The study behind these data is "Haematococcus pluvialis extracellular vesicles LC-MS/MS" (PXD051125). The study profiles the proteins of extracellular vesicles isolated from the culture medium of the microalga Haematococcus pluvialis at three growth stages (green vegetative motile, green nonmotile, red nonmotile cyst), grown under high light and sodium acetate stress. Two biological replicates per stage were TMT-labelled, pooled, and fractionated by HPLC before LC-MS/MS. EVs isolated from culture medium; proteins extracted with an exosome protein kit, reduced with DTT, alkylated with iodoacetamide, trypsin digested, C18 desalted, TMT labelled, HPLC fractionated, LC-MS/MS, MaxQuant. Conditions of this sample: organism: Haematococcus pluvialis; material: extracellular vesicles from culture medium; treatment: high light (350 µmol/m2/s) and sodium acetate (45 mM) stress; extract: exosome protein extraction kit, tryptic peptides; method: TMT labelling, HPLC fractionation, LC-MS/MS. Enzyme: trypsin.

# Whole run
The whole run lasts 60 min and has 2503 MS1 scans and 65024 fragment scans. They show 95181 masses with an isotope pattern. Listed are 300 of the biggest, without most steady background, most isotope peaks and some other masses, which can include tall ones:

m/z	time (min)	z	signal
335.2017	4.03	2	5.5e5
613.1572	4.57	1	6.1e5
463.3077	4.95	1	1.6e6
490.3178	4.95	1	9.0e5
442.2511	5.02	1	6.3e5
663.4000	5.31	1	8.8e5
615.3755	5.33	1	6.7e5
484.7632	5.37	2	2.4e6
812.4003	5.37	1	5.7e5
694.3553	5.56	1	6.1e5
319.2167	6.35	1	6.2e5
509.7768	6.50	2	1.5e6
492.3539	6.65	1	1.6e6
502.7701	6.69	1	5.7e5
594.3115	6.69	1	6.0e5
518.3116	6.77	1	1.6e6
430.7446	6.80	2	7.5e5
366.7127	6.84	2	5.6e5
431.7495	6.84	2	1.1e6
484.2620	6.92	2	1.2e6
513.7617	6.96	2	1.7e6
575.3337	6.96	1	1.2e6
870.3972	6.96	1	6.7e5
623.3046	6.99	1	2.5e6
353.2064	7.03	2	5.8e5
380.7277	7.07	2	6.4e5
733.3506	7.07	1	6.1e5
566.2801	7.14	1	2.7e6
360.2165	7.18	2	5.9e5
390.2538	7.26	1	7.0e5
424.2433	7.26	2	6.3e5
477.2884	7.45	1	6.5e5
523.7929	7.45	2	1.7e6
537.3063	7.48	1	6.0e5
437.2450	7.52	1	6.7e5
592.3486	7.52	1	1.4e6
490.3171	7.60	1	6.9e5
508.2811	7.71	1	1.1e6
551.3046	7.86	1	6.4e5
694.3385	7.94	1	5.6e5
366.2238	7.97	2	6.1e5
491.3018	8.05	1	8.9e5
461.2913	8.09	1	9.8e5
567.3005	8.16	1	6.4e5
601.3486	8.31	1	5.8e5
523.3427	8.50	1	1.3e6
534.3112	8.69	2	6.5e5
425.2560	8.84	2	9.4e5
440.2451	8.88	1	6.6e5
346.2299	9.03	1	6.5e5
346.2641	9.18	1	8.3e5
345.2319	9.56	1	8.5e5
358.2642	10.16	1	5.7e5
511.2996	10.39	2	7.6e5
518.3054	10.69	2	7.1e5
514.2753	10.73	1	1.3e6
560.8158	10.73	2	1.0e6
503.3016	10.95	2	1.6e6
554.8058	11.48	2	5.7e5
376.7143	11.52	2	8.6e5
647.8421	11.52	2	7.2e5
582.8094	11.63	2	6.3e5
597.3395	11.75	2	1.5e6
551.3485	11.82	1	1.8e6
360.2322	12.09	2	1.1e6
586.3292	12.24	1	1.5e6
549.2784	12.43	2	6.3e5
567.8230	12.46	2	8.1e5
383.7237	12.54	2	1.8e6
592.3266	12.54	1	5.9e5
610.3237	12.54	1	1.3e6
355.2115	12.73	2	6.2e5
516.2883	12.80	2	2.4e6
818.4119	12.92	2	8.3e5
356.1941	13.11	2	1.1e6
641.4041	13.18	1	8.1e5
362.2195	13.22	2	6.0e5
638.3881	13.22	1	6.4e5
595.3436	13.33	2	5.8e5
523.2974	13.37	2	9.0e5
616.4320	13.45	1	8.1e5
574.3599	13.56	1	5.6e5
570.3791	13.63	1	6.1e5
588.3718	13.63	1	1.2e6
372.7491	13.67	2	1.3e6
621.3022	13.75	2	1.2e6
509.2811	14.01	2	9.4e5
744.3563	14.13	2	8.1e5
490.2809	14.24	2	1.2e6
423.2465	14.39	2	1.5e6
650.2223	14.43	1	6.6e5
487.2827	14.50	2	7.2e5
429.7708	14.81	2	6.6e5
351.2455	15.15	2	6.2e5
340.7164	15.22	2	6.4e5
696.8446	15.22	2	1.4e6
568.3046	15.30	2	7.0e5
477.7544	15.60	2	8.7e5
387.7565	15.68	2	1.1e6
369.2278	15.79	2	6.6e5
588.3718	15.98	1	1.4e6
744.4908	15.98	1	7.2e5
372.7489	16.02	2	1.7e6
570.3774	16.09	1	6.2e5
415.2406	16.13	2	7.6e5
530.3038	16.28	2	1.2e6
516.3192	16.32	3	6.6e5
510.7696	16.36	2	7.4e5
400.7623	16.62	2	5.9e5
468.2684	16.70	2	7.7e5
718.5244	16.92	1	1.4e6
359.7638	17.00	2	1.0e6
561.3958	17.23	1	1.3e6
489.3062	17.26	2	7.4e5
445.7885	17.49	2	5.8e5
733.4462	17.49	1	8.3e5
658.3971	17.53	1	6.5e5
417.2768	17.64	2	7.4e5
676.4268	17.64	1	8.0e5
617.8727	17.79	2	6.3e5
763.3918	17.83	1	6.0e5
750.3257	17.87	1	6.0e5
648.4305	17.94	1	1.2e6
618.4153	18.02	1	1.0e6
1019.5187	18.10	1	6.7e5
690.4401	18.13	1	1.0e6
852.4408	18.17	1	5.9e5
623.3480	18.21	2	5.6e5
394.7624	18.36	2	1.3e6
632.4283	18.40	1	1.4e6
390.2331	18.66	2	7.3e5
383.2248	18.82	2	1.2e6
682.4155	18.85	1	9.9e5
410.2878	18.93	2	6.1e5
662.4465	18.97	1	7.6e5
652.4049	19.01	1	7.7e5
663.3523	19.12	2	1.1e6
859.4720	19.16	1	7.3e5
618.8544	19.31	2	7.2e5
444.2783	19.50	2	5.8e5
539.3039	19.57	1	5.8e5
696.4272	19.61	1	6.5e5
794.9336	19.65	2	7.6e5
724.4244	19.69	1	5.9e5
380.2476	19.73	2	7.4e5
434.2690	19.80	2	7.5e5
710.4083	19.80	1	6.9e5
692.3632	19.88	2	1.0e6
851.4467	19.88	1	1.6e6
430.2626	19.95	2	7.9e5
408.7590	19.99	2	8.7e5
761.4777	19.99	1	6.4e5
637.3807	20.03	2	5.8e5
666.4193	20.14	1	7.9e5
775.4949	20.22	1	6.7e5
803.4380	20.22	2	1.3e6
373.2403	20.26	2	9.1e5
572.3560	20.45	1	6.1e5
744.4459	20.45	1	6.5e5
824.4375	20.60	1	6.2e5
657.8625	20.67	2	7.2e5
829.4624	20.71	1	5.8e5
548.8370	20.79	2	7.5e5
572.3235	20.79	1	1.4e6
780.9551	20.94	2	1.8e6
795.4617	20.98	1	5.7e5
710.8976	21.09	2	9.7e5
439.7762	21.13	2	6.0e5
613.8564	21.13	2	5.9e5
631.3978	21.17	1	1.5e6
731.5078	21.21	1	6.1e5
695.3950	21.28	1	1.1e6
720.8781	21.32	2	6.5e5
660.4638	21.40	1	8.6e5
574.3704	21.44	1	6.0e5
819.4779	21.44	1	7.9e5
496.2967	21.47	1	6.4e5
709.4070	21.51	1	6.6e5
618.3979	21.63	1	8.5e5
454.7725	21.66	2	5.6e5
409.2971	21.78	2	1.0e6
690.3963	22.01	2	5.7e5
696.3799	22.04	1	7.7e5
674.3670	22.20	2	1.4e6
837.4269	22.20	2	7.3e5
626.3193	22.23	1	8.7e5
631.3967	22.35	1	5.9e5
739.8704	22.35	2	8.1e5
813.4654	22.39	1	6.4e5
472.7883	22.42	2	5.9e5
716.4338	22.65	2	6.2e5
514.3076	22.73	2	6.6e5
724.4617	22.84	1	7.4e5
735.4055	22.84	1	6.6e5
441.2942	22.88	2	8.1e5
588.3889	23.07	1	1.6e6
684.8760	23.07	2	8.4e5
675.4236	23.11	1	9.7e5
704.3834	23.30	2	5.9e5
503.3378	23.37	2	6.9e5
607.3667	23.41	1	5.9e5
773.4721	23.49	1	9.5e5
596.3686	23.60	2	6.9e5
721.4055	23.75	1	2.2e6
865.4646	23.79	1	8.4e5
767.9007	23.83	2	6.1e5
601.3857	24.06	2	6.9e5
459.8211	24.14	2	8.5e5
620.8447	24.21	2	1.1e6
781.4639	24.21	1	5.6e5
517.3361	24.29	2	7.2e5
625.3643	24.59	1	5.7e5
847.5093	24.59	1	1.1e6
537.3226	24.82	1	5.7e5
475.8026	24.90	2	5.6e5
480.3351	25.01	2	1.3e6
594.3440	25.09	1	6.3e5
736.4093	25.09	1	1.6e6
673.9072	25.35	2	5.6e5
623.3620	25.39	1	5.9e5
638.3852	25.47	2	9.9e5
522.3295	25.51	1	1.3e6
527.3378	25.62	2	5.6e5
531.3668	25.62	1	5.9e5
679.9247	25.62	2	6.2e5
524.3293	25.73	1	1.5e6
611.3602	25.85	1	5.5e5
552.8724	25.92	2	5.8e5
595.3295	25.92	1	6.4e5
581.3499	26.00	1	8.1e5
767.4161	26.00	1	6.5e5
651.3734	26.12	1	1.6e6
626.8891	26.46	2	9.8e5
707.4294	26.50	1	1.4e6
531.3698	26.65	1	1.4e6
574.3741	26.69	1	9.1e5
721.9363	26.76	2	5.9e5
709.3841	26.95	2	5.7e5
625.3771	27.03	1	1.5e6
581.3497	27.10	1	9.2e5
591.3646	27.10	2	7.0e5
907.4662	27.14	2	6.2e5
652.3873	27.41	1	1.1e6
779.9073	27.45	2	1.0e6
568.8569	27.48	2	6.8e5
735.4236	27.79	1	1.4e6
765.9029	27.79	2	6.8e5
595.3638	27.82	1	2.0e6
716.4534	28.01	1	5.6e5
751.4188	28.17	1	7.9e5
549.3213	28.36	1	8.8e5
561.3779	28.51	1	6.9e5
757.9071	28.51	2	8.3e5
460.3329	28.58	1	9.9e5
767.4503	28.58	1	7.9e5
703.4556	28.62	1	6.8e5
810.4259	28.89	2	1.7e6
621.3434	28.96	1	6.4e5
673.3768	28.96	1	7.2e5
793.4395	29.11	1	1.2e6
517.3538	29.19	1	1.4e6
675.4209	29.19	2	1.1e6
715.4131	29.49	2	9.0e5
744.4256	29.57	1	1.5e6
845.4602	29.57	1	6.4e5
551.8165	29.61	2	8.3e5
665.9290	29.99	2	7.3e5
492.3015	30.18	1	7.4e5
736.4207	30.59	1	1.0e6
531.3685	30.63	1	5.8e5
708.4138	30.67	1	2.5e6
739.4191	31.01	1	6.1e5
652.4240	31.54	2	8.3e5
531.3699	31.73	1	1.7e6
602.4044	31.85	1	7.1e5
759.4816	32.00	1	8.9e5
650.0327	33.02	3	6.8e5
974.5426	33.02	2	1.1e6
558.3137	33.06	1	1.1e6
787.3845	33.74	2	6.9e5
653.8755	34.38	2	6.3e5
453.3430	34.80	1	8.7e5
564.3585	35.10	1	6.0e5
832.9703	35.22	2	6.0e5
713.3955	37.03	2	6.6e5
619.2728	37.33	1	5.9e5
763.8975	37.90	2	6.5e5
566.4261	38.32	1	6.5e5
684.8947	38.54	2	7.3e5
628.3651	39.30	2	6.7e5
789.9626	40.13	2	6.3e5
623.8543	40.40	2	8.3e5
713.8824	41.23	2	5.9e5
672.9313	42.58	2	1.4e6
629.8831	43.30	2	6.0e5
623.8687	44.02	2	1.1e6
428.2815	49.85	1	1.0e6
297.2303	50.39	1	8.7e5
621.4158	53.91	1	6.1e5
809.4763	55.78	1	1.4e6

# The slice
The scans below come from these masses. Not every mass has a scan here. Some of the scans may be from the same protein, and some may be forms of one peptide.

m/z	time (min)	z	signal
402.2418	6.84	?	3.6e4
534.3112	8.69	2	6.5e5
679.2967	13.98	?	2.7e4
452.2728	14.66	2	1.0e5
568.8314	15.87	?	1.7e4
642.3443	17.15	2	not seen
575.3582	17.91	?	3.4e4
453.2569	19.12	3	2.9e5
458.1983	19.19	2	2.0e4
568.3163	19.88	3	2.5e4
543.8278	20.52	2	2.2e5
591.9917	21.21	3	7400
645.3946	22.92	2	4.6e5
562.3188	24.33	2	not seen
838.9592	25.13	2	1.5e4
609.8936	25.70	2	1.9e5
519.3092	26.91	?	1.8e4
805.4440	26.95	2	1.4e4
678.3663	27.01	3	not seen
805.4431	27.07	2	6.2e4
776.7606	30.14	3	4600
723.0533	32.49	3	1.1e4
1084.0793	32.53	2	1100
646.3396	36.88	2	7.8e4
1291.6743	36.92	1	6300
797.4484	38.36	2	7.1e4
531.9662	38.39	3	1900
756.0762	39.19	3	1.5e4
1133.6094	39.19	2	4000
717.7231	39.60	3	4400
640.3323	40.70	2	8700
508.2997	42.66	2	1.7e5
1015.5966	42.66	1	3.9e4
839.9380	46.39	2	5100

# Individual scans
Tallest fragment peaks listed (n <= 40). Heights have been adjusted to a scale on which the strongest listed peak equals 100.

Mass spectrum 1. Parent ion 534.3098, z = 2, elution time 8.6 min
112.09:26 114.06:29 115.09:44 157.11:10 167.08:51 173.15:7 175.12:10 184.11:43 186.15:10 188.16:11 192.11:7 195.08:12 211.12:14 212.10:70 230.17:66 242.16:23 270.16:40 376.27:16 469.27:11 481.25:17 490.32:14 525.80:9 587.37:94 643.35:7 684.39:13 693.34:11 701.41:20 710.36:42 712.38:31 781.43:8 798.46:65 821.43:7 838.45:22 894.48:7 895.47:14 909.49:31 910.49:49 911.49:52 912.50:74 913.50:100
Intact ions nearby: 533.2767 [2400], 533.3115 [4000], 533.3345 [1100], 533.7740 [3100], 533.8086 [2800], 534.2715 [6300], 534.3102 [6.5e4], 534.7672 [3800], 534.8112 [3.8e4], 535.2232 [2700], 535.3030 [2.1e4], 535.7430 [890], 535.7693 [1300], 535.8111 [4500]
Rank 1: [+42.0106]-ARPNPNK[+229.1629]
Estimated probability: 0.99
Close rivals: none found
Labelled peaks:
587.37  y3
230.17  tag ion
798.46  y5
270.16  b2
114.06  b1
112.09  immonium R-NH3
242.16  a2
701.41  y4
481.25  b4
376.27  y1
490.32  y2
684.39  y4-NH3
469.27  y6-NH3++
525.80  precursor-NH3++
781.43  y5-NH3

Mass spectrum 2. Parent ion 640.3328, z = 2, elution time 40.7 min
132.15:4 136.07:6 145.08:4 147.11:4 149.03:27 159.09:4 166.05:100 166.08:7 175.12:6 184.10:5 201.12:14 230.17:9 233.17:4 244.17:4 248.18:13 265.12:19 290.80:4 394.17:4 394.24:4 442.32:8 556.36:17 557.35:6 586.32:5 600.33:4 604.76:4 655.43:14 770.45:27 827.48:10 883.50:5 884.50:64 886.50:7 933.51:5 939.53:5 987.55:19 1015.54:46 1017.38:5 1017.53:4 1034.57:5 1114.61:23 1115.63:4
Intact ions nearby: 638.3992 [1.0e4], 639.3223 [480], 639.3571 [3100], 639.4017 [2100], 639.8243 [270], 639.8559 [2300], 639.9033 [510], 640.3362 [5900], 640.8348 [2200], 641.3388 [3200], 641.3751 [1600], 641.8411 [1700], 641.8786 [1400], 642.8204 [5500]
Rank 1: [+229.1629]-VLNVDGGMVM[+15.9949]
Estimated probability: 0.99
Close rivals: none found
Labelled peaks:
166.05  y1
884.50  b7
1015.54  b8
770.45  b5
1114.61  b9
265.12  y2
987.55  a8
556.36  b3
201.12  y2-CH4SO
655.43  b4
827.48  b6
230.17  tag ion
442.32  b2

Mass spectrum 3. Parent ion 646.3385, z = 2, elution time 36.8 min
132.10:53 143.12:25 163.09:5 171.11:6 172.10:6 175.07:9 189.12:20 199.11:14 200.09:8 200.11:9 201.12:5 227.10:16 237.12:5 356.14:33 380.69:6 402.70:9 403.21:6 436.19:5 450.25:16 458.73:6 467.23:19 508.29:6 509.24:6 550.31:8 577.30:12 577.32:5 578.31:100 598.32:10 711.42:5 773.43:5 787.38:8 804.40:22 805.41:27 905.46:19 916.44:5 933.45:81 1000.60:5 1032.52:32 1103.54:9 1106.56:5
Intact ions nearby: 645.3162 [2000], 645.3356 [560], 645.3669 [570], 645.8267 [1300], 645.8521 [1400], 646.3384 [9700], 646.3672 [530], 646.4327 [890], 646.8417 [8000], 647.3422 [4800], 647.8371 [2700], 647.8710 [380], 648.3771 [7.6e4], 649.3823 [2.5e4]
Rank 1: [+229.1629]-YGQPEEVAGL
Estimated probability: 0.99
Close rivals: none found
Labelled peaks:
578.31  b3
933.45  b6
132.10  y1
356.14  internal-PEE
1032.52  b7
804.40  b5
189.12  y2
905.46  a6
450.25  b2
1103.54  b8
787.38  b5-NH3
550.31  a3
916.44  b6-NH3

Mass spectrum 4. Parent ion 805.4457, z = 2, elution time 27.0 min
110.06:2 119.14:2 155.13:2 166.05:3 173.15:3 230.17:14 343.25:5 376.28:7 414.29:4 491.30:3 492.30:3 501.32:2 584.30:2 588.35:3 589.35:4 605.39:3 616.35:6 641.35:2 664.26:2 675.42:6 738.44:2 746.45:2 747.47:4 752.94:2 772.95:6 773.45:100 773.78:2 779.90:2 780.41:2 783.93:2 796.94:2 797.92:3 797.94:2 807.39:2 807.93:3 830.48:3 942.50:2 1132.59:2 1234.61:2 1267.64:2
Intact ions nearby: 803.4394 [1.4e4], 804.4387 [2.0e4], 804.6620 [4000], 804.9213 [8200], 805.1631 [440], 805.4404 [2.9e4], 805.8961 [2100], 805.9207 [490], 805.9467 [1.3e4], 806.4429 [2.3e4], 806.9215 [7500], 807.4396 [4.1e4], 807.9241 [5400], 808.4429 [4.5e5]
Rank 1: [+229.1629]-IASDM[+15.9949]TAAIDK[+229.1629]
Estimated probability: 0.99
Close rivals: none found
Labelled peaks:
773.45  precursor-CH4SO++
230.17  tag ion
376.28  y1
675.42  y4
616.35  b4
343.25  b1
414.29  b2
588.35  a4
491.30  y2
830.48  y6-NH3
942.50  b8-CH4SO
501.32  b3
1234.61  b10
746.45  y5
796.94  precursor-NH3++
1267.64  y10

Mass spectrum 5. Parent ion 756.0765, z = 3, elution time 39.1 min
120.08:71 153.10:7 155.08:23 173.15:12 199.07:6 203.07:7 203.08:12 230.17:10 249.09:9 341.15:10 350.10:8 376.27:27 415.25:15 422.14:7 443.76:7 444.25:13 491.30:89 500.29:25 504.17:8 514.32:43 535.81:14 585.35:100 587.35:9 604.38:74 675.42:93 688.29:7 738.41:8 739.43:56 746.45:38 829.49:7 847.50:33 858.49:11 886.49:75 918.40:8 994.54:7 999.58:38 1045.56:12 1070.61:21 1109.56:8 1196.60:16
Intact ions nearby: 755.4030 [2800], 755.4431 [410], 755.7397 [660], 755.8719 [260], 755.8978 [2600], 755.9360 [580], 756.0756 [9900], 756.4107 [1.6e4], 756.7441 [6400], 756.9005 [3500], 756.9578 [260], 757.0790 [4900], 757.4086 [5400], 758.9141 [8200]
Compared with scan 4, this peptide measures about 656.33 Da heavier. The peaks in common include that scan's y1, y2, y4 and y5. Shifted by that mass: that scan's b1 to 999.58 (b8 here), b2 to 1070.61 (b9 here).
Rank 1: [+229.1629]-NAVAPGFIASDM[+15.9949]TAAIDK[+229.1629]
Estimated probability: 0.99
Close rivals: none found
Labelled peaks:
585.35  b4
675.42  y4
491.30  y2
886.49  b7
604.38  y3
120.08  immonium F
739.43  b6
514.32  b3
999.58  b8
746.45  y5
847.50  y6
376.27  y1
155.08  internal-PG
1070.61  b9
1196.60  y9
415.25  b2
1045.56  y8-CH4SO
858.49  a7
230.17  tag ion
587.35  y3-NH3
350.10  internal-SDM[+15.9949]
1109.56  y8
203.07  internal-SD
994.54  y7
829.49  y6-H2O

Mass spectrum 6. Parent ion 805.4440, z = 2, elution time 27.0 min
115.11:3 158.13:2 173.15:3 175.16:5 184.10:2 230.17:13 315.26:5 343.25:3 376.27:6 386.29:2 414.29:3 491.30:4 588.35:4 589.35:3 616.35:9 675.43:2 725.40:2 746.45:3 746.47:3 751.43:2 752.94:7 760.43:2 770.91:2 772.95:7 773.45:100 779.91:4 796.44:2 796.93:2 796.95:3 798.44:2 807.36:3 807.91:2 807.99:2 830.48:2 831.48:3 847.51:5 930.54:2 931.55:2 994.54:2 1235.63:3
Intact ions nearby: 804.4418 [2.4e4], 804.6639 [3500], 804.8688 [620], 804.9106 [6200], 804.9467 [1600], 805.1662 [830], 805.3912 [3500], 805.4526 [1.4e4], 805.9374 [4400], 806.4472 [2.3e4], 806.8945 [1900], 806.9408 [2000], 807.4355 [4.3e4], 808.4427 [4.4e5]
Same precursor as scan 4 and at about the same time. Recurring here: that scan's b1, b2, b4, y1, y2, y4 and y5.
Rank 1: [+229.1629]-IASDM[+15.9949]TAAIDK[+229.1629]
Estimated probability: 0.99
Close rivals: none found
Labelled peaks:
773.45  precursor-CH4SO++
230.17  tag ion
616.35  b4
376.27  y1
315.26  a1
847.51  y6
491.30  y2
588.35  a4
746.45  y5
343.25  b1
796.95  precursor-H2O++ 13C
414.29  b2
675.43  y4
994.54  y7
796.44  precursor-H2O++
386.29  a2
830.48  y6-NH3
931.55  y7-CH4SO 13C
796.93  precursor-NH3++
930.54  y7-CH4SO

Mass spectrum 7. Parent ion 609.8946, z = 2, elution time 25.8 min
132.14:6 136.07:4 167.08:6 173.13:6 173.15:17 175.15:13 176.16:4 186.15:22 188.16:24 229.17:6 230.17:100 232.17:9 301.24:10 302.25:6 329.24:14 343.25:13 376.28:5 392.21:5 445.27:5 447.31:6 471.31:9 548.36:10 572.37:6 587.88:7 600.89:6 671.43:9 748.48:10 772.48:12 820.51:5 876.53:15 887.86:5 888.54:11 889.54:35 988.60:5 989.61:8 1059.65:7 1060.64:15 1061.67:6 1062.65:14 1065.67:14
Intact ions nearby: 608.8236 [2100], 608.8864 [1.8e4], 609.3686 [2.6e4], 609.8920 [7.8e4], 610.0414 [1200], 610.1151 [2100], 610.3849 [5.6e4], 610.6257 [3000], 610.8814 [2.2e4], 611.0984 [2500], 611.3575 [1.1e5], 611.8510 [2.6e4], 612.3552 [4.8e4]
Rank 1: [+229.1629]-IGATVTAK[+229.1629]
Estimated probability: 0.98
Close rivals: none found
Labelled peaks:
230.17  tag ion
876.53  y7
343.25  b1
772.48  b6
548.36  y3
748.48  y5
471.31  b3
671.43  b5
447.31  y2
600.89  precursor-H2O++
572.37  b4
376.28  y1

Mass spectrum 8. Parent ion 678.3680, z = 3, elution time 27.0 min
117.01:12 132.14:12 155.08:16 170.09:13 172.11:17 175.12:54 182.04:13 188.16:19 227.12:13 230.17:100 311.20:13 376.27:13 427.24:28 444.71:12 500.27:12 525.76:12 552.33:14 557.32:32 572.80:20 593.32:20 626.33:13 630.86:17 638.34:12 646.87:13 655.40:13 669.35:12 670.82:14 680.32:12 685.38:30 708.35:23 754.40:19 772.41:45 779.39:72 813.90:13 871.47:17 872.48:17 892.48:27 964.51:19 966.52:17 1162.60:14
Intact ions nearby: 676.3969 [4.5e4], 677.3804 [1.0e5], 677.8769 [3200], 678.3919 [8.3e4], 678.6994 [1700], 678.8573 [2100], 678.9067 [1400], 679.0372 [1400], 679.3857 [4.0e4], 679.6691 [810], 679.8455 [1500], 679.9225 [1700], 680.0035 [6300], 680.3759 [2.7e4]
Rank 1: [+229.1629]-QAQQSVQAAIADGC[+57.0215]K[+229.1629]
Estimated probability: 0.99
Close rivals: none found
Labelled peaks:
230.17  tag ion
779.39  y5
772.41  b5
557.32  b3
685.38  b4
892.48  y6
708.35  y4
572.80  y9-H2O++
593.32  y3
754.40  b5-H2O
871.47  b6
872.48  b6 13C
1162.60  y9
376.27  y1

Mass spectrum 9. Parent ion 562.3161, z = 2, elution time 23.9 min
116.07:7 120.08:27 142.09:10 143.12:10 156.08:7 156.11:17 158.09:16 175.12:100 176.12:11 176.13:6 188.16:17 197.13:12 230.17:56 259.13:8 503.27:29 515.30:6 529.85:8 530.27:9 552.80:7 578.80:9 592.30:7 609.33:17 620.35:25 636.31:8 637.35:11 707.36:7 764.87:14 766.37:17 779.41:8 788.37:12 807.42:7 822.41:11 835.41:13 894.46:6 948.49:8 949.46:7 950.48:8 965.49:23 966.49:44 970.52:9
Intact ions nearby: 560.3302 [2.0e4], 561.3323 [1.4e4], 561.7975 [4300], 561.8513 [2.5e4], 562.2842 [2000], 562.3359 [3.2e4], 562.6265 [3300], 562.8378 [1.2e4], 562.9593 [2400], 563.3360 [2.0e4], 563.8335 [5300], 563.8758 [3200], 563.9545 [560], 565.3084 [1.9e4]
Rank 1: [+229.1629]-ASDFGQLR with an M+1 precursor
Estimated probability: 0.90
Close rivals: none found
Labelled peaks:
175.12  y1
230.17  tag ion
503.27  b3
120.08  immonium F
620.35  y5
158.09  y1-NH3
835.41  b6
822.41  y7
948.49  b7
552.80  precursor-H2O++
707.36  b5
807.42  a6

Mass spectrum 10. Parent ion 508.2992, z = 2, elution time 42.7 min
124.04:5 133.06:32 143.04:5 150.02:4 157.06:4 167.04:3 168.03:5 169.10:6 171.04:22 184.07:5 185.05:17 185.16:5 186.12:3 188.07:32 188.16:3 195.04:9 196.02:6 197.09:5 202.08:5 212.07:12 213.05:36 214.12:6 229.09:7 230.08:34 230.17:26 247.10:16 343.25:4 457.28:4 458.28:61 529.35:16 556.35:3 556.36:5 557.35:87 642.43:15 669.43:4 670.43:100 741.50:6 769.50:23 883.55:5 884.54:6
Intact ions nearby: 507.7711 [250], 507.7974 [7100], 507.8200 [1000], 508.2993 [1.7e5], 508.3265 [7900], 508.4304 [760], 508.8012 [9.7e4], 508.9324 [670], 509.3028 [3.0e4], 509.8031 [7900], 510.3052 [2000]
Rank 1: [+229.1629]-LDVLVNN
Estimated probability: 0.99
Close rivals: none found
Labelled peaks:
670.43  b4
557.35  b3
458.28  b2
230.08  y2-NH3
133.06  y1
230.17  tag ion
769.50  b5
247.10  y2
529.35  a3
642.43  a4
229.09  y2-H2O
741.50  a5
214.12  internal-VN
883.55  b6
343.25  b1
186.12  internal-VN-CO

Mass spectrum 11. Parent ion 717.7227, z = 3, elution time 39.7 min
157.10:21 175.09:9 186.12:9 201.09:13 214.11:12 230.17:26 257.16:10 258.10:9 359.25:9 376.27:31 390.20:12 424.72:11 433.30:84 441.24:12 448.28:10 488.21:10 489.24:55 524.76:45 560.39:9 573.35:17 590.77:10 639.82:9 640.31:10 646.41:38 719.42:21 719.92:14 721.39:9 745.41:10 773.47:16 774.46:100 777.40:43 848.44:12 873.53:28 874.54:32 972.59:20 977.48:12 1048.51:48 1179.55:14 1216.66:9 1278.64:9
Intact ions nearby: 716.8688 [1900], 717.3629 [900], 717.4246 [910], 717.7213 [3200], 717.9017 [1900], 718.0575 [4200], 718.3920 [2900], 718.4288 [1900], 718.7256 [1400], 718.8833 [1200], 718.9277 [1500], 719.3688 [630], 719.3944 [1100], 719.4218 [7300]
Rank 1: [+229.1629]-ITEM[+15.9949]GAEAMVVGANVGK[+229.1629]
Estimated probability: 0.99
Close rivals: none found
Labelled peaks:
774.46  y6
433.30  y2
1048.51  b8
777.40  b5
646.41  y4
376.27  y1
873.53  y7
230.17  tag ion
157.10  internal-VG
972.59  y8
573.35  b3
1179.55  b9
201.09  internal-AE
977.48  b7
848.44  b6
359.25  y1-NH3
1278.64  b10

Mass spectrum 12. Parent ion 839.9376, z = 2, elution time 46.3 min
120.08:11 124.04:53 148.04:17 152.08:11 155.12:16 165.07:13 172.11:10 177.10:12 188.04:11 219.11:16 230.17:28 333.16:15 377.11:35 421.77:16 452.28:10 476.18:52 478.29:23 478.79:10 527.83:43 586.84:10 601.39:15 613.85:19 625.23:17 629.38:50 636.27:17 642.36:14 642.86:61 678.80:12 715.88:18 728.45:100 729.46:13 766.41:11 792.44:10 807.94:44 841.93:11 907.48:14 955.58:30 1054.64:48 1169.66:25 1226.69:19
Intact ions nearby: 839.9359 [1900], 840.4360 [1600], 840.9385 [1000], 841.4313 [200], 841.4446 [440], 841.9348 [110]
Compared with scan 2, this peptide measures about 399.21 Da heavier. Moved by the same mass: that scan's b3 to 955.58 (b7 here), b4 to 1054.64 (b8 here), b5 to 1169.66 (b9 here), b6 to 1226.69 (b10 here).
Rank 1: [+229.1629]-ITGQVLNVDGGM[+15.9949]VM
Estimated probability: 0.90
Close rivals: none found
Labelled peaks:
728.45  b5
629.38  b4
1054.64  b8
807.94  precursor-CH4SO++
377.11  internal-DGGM[+15.9949]
955.58  b7
1169.66  b9
1226.69  b10
625.23  y6
601.39  a4

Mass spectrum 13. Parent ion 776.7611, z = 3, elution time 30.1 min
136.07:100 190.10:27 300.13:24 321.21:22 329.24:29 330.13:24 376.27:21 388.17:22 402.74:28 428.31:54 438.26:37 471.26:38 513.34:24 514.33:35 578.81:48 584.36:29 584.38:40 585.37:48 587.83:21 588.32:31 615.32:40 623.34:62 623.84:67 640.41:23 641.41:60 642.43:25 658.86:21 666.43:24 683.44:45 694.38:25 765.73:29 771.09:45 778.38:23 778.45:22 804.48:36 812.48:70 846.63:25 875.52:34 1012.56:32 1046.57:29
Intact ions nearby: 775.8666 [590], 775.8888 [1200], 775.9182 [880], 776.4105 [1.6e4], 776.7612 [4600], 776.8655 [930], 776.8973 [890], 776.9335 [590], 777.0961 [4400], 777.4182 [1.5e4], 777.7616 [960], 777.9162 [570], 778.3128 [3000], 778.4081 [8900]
Rank 1: [+229.1629]-VVVNYAGNQAAAEEVAHK[+229.1629]
Estimated probability: 0.99
Close rivals: none found
Labelled peaks:
136.07  immonium Y
812.48  y5
641.41  b4
428.31  b2
771.09  precursor-NH3+++
683.44  y4
584.38  y3
471.26  y6++
804.48  b5
875.52  b6
1012.56  y7
329.24  b1
1046.57  b8
300.13  internal-GNQ
513.34  y2
330.13  internal-AEE
376.27  y1

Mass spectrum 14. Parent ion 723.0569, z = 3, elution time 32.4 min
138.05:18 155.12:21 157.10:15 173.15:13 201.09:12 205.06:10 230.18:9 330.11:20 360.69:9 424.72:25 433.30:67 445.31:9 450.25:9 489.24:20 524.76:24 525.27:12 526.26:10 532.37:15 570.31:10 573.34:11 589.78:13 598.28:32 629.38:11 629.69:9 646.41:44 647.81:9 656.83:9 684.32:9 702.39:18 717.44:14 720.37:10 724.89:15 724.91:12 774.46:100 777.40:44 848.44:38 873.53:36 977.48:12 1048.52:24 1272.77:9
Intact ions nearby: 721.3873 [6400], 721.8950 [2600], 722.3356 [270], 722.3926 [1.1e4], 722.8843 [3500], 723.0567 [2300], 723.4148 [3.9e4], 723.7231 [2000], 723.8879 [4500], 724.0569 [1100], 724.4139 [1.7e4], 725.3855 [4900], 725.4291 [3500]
Against scan 11, this peptide measures about 16.00 Da heavier. Recurring here: that scan's b5, b6, b7, b8, y2, y4, y6 and y7.
Rank 1: [+229.1629]-ITEM[+15.9949]GAEAM[+15.9949]VVGANVGK[+229.1629]
Estimated probability: 0.99
Close rivals: none found
Labelled peaks:
774.46  y6
433.30  y2
777.40  b5
646.41  y4
848.44  b6
873.53  y7
1048.52  b8
157.10  internal-VG
532.37  y3
717.44  y5
977.48  b7
201.09  internal-AE
629.38  y4-NH3
573.34  b3
720.37  b4
205.06  internal-M[+15.9949]G

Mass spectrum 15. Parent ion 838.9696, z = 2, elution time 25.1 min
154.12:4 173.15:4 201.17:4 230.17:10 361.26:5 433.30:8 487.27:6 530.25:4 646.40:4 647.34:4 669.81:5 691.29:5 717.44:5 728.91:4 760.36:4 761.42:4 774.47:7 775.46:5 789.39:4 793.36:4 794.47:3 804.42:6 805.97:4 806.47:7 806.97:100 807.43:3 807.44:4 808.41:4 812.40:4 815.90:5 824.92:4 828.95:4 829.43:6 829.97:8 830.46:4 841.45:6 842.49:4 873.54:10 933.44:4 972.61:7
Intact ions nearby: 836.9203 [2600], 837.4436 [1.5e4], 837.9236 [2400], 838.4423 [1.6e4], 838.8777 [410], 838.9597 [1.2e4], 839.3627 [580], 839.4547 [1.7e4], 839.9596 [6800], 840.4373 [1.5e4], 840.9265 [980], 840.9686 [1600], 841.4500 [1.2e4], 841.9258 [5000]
Relative to scan 11, this peptide measures about 474.22 Da lighter. Shared peaks include that scan's y2, y4, y6, y7 and y8. Moved by the same mass: that scan's b10 to 804.42 (b6 here).
Rank 1: [+229.1629]-GAEAM[+15.9949]VVGANVGK[+229.1629]
Estimated probability: 0.99
Close rivals: none found
Labelled peaks:
806.97  precursor-CH4SO++
230.17  tag ion
873.54  y7
829.97  precursor-H2O++
433.30  y2
774.47  y6
972.61  y8
487.27  b3
804.42  b6
717.44  y5
830.46  precursor-NH3++
646.40  y4

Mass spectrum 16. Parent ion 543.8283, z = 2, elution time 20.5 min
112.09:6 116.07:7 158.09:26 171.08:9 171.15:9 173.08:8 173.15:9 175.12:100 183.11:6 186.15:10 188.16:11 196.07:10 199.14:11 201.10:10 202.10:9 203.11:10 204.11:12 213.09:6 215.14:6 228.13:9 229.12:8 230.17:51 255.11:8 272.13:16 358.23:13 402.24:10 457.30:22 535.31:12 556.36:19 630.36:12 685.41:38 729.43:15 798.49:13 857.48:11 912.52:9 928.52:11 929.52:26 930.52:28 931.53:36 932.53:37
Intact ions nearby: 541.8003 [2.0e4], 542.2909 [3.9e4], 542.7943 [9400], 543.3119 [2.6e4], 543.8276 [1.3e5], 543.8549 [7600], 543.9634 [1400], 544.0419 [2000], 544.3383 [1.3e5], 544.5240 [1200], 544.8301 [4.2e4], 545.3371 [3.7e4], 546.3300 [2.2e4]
Rank 1: [+229.1629]-QVVELNR
Estimated probability: 0.98
Close rivals: none found
Labelled peaks:
175.12  y1
230.17  tag ion
685.41  b4
158.09  y1-NH3
457.30  b2
556.36  b3
272.13  y2-NH3
729.43  y6
358.23  b1
798.49  b5
535.31  precursor-NH3++
630.36  y5
199.14  internal-VV
402.24  y3
228.13  internal-LN
171.15  internal-VV-CO
229.12  internal-VE
112.09  immonium R-NH3

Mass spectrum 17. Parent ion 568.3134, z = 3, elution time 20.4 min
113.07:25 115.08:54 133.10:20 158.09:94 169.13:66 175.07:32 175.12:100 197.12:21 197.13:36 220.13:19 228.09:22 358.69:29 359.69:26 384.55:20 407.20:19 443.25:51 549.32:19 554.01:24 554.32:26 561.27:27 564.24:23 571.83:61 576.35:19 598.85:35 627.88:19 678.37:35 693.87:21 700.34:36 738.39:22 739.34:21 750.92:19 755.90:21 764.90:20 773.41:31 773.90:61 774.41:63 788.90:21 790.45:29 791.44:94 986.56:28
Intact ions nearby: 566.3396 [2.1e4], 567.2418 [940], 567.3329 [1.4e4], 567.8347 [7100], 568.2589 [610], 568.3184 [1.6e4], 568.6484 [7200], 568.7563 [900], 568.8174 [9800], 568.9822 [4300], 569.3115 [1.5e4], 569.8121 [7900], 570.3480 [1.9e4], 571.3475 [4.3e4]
Rank 1: [+229.1629]-SEDRPVALVTGSSR
Estimated probability: 0.75
Close rivals: another sequence or form (0.25)
Labelled peaks:
175.12  y1
158.09  y1-NH3
571.83  y11++
700.34  b4-NH3
598.85  b9++
773.41  y8-NH3
790.45  y8
986.56  y10
561.27  b3
755.90  b13-H2O++
693.87  y13++

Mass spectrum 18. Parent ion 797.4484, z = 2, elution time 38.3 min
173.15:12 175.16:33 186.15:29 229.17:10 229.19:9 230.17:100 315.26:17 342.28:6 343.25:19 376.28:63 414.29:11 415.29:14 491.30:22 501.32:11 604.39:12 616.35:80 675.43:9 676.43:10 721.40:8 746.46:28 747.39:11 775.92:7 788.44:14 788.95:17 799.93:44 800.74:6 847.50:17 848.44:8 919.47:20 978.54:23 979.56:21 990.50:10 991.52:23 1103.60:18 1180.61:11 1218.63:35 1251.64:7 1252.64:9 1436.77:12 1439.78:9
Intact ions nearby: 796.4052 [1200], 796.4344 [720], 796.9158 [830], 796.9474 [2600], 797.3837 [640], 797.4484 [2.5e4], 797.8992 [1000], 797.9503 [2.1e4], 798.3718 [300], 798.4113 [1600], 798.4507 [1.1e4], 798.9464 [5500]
Against scan 6, the neutral mass is about 15.99 Da lighter. Shared peaks include scan 6's b1, b2, b4, y1, y2, y4, y5 and y6. Shifted by that mass: that scan's y7 to 978.54.
Rank 1: [+229.1629]-IASDMTAAIDK[+229.1629]
Estimated probability: 0.99
Close rivals: none found
Labelled peaks:
230.17  tag ion
616.35  b4
376.28  y1
1218.63  b10
746.46  y5
978.54  y7
491.30  y2
919.47  b7
343.25  b1
1103.60  b9
847.50  y6
315.26  a1
788.95  precursor-NH3++
788.44  precursor-H2O++
604.39  y3
414.29  b2
501.32  b3
1180.61  y9
747.39  b5
990.50  b8
675.43  y4
1252.64  y10 13C
848.44  b6
1251.64  y10

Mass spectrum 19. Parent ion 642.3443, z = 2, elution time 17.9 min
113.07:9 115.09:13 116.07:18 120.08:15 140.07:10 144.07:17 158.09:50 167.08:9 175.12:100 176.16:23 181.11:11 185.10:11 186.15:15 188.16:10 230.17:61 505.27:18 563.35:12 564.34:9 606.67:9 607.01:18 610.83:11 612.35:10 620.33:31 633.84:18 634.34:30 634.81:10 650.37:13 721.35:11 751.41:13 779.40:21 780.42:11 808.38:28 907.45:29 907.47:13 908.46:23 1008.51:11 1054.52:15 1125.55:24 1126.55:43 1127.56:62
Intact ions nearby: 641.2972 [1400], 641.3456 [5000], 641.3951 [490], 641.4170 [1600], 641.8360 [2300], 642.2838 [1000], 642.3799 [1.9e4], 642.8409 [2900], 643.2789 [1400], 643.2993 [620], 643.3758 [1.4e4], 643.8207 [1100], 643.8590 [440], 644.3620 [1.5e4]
Rank 1: [+229.1629]-FVSSEQTTR
Estimated probability: 0.99
Close rivals: none found
Labelled peaks:
175.12  y1
230.17  tag ion
158.09  y1-NH3
907.45  y8
808.38  y7
779.40  b5
505.27  y4
633.84  precursor-NH3++
120.08  immonium F
907.47  b6
650.37  b4
563.35  b3
1008.51  b7
721.35  y6

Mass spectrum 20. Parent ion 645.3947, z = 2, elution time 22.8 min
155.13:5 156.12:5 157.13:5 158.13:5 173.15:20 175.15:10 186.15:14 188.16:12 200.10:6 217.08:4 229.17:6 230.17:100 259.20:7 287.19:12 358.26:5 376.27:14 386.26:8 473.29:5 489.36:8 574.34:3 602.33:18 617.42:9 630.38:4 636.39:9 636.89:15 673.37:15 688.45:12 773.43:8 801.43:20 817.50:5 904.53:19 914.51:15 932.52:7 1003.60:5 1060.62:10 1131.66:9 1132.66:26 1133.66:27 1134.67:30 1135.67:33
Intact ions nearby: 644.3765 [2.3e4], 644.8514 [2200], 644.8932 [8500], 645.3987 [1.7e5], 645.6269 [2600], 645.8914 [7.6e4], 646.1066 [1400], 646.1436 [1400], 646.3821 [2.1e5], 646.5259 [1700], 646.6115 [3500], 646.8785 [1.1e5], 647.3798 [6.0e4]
Rank 1: [+229.1629]-GVSEAQLK[+229.1629]
Estimated probability: 0.99
Close rivals: none found
Labelled peaks:
230.17  tag ion
801.43  b6
904.53  y6
602.33  b4
914.51  b7
636.89  precursor-NH3++
673.37  b5
376.27  y1
287.19  b1
688.45  y4
636.39  precursor-H2O++
617.42  y3
386.26  b2
489.36  y2
773.43  a6
259.20  a1
358.26  a2
473.29  b3
817.50  y5
1003.60  y7
574.34  a4

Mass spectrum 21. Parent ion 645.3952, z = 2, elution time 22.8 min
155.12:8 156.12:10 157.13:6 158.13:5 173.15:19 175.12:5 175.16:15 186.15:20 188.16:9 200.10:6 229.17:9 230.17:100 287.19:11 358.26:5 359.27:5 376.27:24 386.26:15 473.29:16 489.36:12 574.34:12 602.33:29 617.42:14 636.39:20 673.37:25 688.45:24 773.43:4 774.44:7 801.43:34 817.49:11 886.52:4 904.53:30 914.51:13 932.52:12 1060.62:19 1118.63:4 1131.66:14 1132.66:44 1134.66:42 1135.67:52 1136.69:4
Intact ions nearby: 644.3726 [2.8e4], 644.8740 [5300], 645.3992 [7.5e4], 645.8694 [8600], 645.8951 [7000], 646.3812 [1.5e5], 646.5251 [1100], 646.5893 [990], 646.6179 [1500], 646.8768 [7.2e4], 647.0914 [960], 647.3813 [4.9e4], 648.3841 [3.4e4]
The same precursor as scan 20 and at about the same time. Recurring here: that scan's b6, b7, y1, y2, y3, y4, y5 and y6.
Rank 1: [+229.1629]-GVSEAQLK[+229.1629]
Estimated probability: 0.99
Close rivals: none found
Labelled peaks:
230.17  tag ion
801.43  b6
904.53  y6
602.33  b4
673.37  b5
688.45  y4
376.27  y1
636.39  precursor-H2O++
473.29  b3
386.26  b2
617.42  y3
914.51  b7
489.36  y2
574.34  a4
817.49  y5
287.19  b1
358.26  a2
773.43  a6
886.52  y6-H2O

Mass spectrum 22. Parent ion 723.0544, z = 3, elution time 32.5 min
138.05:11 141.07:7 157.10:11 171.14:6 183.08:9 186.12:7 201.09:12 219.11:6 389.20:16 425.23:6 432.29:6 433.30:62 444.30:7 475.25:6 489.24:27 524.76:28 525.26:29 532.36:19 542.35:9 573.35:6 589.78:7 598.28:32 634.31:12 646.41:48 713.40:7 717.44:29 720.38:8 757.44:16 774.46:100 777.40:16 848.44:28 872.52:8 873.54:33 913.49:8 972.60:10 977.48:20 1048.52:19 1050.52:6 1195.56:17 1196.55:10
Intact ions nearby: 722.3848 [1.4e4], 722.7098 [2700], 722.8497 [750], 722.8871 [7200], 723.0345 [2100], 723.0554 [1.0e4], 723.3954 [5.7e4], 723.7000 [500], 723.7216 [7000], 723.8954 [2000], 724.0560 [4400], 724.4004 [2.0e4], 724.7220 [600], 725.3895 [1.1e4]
The same precursor as scan 14 and at about the same time. Shared peaks include that scan's b7, b8, y2, y3, y4, y5, y6 and y7.
Rank 1: [+229.1629]-ITEM[+15.9949]GAEAM[+15.9949]VVGANVGK[+229.1629]
Estimated probability: 0.99
Close rivals: none found
Labelled peaks:
774.46  y6
433.30  y2
646.41  y4
873.54  y7
717.44  y5
848.44  b6
977.48  b7
532.36  y3
1048.52  b8
1195.56  b9
757.44  y6-NH3
777.40  b5
201.09  internal-AE
157.10  internal-VG
972.60  y8
183.08  internal-AE-H2O
913.49  b7-CH4SO
720.38  b4
444.30  b2
713.40  b5-CH4SO
573.35  b3

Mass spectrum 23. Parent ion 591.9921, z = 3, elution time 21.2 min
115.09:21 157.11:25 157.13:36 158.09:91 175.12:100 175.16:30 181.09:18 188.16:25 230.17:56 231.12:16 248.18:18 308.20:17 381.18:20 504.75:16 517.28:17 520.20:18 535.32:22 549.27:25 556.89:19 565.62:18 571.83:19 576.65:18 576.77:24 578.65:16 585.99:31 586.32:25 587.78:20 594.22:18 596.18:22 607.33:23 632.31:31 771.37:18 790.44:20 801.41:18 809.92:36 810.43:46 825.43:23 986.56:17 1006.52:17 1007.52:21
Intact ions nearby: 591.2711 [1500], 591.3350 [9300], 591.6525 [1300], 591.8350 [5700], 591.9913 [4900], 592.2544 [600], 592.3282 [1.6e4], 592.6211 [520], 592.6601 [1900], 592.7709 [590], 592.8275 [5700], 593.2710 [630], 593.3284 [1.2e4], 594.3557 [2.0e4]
Rank 1: [+229.1629]-ASEDRPVALVTGSSR
Estimated probability: 0.70
Close rivals: another sequence or form (0.30)
Labelled peaks:
175.12  y1
158.09  y1-NH3
230.17  tag ion
585.99  precursor-H2O+++
632.31  b4
586.32  precursor-NH3+++
157.11  y1-H2O
790.44  y8
571.83  y11++
517.28  b3
986.56  y10

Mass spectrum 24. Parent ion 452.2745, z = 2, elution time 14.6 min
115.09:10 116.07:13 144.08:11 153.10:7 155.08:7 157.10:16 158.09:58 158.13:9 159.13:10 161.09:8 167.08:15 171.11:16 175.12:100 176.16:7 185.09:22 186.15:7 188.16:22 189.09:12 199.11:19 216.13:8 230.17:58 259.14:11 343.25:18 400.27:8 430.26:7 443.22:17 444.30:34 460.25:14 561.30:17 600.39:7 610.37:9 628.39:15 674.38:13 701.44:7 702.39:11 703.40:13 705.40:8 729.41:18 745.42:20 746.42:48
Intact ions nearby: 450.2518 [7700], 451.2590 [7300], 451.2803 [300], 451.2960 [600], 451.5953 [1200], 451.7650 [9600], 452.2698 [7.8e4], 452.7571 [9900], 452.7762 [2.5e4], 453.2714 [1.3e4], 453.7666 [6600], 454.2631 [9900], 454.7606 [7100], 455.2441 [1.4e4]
Rank 1: unknown

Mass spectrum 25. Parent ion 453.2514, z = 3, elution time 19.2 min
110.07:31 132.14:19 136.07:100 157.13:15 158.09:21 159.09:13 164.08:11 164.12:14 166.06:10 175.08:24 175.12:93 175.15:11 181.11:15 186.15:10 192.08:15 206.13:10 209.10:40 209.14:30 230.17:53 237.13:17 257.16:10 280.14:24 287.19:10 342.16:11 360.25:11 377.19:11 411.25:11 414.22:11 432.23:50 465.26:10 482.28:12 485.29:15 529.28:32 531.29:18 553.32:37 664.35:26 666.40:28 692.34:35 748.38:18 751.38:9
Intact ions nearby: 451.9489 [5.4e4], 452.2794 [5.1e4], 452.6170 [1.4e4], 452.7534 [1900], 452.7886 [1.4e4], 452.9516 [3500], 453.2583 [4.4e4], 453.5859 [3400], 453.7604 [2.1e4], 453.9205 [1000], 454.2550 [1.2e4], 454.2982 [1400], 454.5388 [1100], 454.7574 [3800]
Rank 1: [+229.1629]-SDPYLAAHVR
Estimated probability: 0.99
Close rivals: none found
Labelled peaks:
136.07  immonium Y
175.12  y1
230.17  tag ion
432.23  b2
209.10  internal-AH
553.32  y5
692.34  b4
529.28  b3
110.07  immonium H
209.14  internal-HV-CO
666.40  y6
664.35  a4
280.14  internal-AAH
158.09  y1-NH3
237.13  internal-HV
181.11  internal-AH-CO
482.28  y4
414.22  b2-H2O
411.25  y3
257.16  y2-NH3
206.13  y3++
465.26  y4-NH3

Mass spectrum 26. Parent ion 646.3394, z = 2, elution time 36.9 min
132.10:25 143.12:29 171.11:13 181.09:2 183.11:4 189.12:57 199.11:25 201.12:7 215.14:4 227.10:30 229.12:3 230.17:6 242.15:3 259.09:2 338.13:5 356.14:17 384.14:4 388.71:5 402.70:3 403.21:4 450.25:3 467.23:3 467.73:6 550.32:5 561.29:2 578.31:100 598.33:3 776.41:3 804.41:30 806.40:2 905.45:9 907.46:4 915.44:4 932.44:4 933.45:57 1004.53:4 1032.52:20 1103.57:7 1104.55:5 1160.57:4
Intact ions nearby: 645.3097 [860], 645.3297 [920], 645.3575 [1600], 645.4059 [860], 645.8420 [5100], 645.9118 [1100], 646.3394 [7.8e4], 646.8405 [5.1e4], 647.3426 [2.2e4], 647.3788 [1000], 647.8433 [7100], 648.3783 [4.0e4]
The same precursor as scan 3 and at about the same time. Recurring here: that scan's b2, b3, b5, b6, b7, b8, y1 and y2.
Rank 1: [+229.1629]-YGQPEEVAGL
Estimated probability: 0.99
Close rivals: none found
Labelled peaks:
578.31  b3
933.45  b6
189.12  y2
227.10  internal-PE
804.41  b5
199.11  internal-PE-CO
132.10  y1
1032.52  b7
356.14  internal-PEE
171.11  y2-H2O
905.45  a6
1103.57  b8
230.17  tag ion
338.13  internal-PEE-H2O
550.32  a3
1160.57  b9
915.44  b6-H2O
450.25  b2
242.15  y3-H2O
776.41  a5
259.09  internal-EE
561.29  b3-NH3

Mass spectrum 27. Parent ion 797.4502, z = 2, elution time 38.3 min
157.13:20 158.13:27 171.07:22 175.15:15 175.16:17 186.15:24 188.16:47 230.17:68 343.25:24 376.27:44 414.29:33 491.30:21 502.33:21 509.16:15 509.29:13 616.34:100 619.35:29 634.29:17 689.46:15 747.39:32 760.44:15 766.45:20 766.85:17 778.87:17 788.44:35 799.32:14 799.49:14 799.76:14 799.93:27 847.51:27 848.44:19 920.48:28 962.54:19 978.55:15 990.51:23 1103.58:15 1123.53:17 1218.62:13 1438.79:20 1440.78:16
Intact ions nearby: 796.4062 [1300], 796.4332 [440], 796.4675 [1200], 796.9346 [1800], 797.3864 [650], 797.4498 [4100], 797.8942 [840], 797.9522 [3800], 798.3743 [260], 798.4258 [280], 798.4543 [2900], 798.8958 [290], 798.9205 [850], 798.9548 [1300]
Same precursor as scan 18 and at about the same time. Recurring here: that scan's b6, b8, b9, b10, y1, y2, y6 and y7.
Rank 1: [+229.1629]-IASDMTAAIDK[+229.1629]
Estimated probability: 0.99
Close rivals: none found
Labelled peaks:
616.34  b4
376.27  y1
788.44  precursor-H2O++
414.29  b2
747.39  b5
847.51  y6
343.25  b1
990.51  b8
491.30  y2
848.44  b6
1103.58  b9
978.55  y7
1218.62  b10

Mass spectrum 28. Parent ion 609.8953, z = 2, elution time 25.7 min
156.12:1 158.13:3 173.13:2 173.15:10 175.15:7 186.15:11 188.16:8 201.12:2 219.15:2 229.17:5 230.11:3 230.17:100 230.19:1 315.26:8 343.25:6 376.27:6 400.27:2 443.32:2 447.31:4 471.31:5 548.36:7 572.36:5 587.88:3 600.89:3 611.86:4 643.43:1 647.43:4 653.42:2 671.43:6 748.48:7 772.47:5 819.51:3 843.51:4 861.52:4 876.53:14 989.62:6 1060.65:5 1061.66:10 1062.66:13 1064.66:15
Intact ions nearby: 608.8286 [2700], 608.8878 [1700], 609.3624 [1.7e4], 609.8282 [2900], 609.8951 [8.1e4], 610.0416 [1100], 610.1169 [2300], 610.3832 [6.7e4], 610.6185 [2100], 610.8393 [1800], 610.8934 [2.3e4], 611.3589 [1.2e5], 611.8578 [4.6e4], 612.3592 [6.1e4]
The same precursor as scan 7 and at about the same time. Shared peaks include that scan's b4, b5, b6, y1, y2, y3, y5 and y7.
Rank 1: [+229.1629]-IGATVTAK[+229.1629]
Estimated probability: 0.99
Close rivals: none found
Labelled peaks:
230.17  tag ion
876.53  y7
315.26  a1
748.48  y5
548.36  y3
671.43  b5
343.25  b1
376.27  y1
572.36  b4
471.31  b3
772.47  b6
647.43  y4
447.31  y2
843.51  b7
819.51  y6
600.89  precursor-H2O++
230.11  internal-GAT
443.32  a3
400.27  b2
653.42  b5-H2O
643.43  a5

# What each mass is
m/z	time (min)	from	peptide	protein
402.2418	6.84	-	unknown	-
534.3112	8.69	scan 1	[+42.0106]-ARPNPNK[+229.1629]	psbL
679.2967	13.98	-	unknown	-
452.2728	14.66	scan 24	unknown	-
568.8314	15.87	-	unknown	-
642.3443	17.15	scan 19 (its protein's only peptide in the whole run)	[+229.1629]-FVSSEQTTR	adenosylmethionine decarboxylase (A0A699ZHF5) (rests on one peptide)
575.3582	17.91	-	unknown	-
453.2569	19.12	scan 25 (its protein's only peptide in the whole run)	[+229.1629]-SDPYLAAHVR	PCI domain-containing protein (A0A699Z5X0) (rests on one peptide)
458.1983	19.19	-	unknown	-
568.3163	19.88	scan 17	[+229.1629]-SEDRPVALVTGSSR (uncertain)	3-oxoacyl-[acyl-carrier-protein] reductase (A0A699Z1P2), if the peptide is right
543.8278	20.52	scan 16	[+229.1629]-QVVELNR	psbL
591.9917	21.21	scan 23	[+229.1629]-ASEDRPVALVTGSSR (uncertain)	3-oxoacyl-[acyl-carrier-protein] reductase (A0A699Z1P2), if the peptide is right
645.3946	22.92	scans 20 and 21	[+229.1629]-GVSEAQLK[+229.1629]	MPPA2 protein (A0A699YG22)
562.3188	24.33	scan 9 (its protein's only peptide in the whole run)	[+229.1629]-ASDFGQLR with an M+1 precursor	Phospholipase B-like (A0A699ZMA2) (rests on one peptide)
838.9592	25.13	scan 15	[+229.1629]-GAEAM[+15.9949]VVGANVGK[+229.1629]	3-oxoacyl-[acyl-carrier-protein] reductase (A0A699Z1P2)
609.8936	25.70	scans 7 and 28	[+229.1629]-IGATVTAK[+229.1629]	MPPA2 protein (A0A699YG22)
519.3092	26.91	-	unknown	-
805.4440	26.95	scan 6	[+229.1629]-IASDM[+15.9949]TAAIDK[+229.1629]	3-oxoacyl-[acyl-carrier-protein] reductase (A0A699Z1P2)
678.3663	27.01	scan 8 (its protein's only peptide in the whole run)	[+229.1629]-QAQQSVQAAIADGC[+57.0215]K[+229.1629]	DUF1995 domain-containing protein (A0A699ZAZ3) (rests on one peptide)
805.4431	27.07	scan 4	[+229.1629]-IASDM[+15.9949]TAAIDK[+229.1629]	3-oxoacyl-[acyl-carrier-protein] reductase (A0A699Z1P2)
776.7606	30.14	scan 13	[+229.1629]-VVVNYAGNQAAAEEVAHK[+229.1629]	3-oxoacyl-[acyl-carrier-protein] reductase (A0A699Z1P2)
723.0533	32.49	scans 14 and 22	[+229.1629]-ITEM[+15.9949]GAEAM[+15.9949]VVGANVGK[+229.1629]	3-oxoacyl-[acyl-carrier-protein] reductase (A0A699Z1P2)
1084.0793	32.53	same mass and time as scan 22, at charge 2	[+229.1629]-ITEM[+15.9949]GAEAM[+15.9949]VVGANVGK[+229.1629]	3-oxoacyl-[acyl-carrier-protein] reductase (A0A699Z1P2)
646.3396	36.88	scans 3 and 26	[+229.1629]-YGQPEEVAGL	3-oxoacyl-[acyl-carrier-protein] reductase (A0A699Z1P2)
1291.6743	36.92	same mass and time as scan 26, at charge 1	[+229.1629]-YGQPEEVAGL	3-oxoacyl-[acyl-carrier-protein] reductase (A0A699Z1P2)
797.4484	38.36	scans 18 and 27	[+229.1629]-IASDMTAAIDK[+229.1629]	3-oxoacyl-[acyl-carrier-protein] reductase (A0A699Z1P2)
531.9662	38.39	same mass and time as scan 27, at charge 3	[+229.1629]-IASDMTAAIDK[+229.1629]	3-oxoacyl-[acyl-carrier-protein] reductase (A0A699Z1P2)
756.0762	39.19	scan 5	[+229.1629]-NAVAPGFIASDM[+15.9949]TAAIDK[+229.1629]	3-oxoacyl-[acyl-carrier-protein] reductase (A0A699Z1P2)
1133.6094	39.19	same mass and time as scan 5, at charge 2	[+229.1629]-NAVAPGFIASDM[+15.9949]TAAIDK[+229.1629]	3-oxoacyl-[acyl-carrier-protein] reductase (A0A699Z1P2)
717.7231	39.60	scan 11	[+229.1629]-ITEM[+15.9949]GAEAMVVGANVGK[+229.1629]	3-oxoacyl-[acyl-carrier-protein] reductase (A0A699Z1P2)
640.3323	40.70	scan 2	[+229.1629]-VLNVDGGMVM[+15.9949]	3-oxoacyl-[acyl-carrier-protein] reductase (A0A699Z1P2)
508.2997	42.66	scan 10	[+229.1629]-LDVLVNN	3-oxoacyl-[acyl-carrier-protein] reductase (A0A699Z1P2)
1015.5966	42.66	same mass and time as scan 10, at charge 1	[+229.1629]-LDVLVNN	3-oxoacyl-[acyl-carrier-protein] reductase (A0A699Z1P2)
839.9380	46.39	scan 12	[+229.1629]-ITGQVLNVDGGM[+15.9949]VM	3-oxoacyl-[acyl-carrier-protein] reductase (A0A699Z1P2)

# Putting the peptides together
- Scans 1 and 16: 2 peptides of Photosystem II reaction center protein L (psbL, A0A0S2IDF3, Haematococcus lacustris). These scans cover residues 2-15 of its 38 residues.
- Scans 2, 3, 4, 5, 6, 10, 11, 12, 13, 14, 15, 18, 22, 26 and 27: 9 peptides of 3-oxoacyl-[acyl-carrier-protein] reductase (HaLaN_12876, A0A699Z1P2, Haematococcus lacustris). These scans cover residues 78-112, 130-136, 249-266, 281-290 and 303-316 of its 316 residues. Scans 17 and 23 may belong here too.
- Scans 7, 20, 21 and 28: 2 peptides of MPPA2 protein (HaLaN_01507, A0A699YG22, Haematococcus lacustris). These scans cover residues 176-183 and 428-435 of its 521 residues.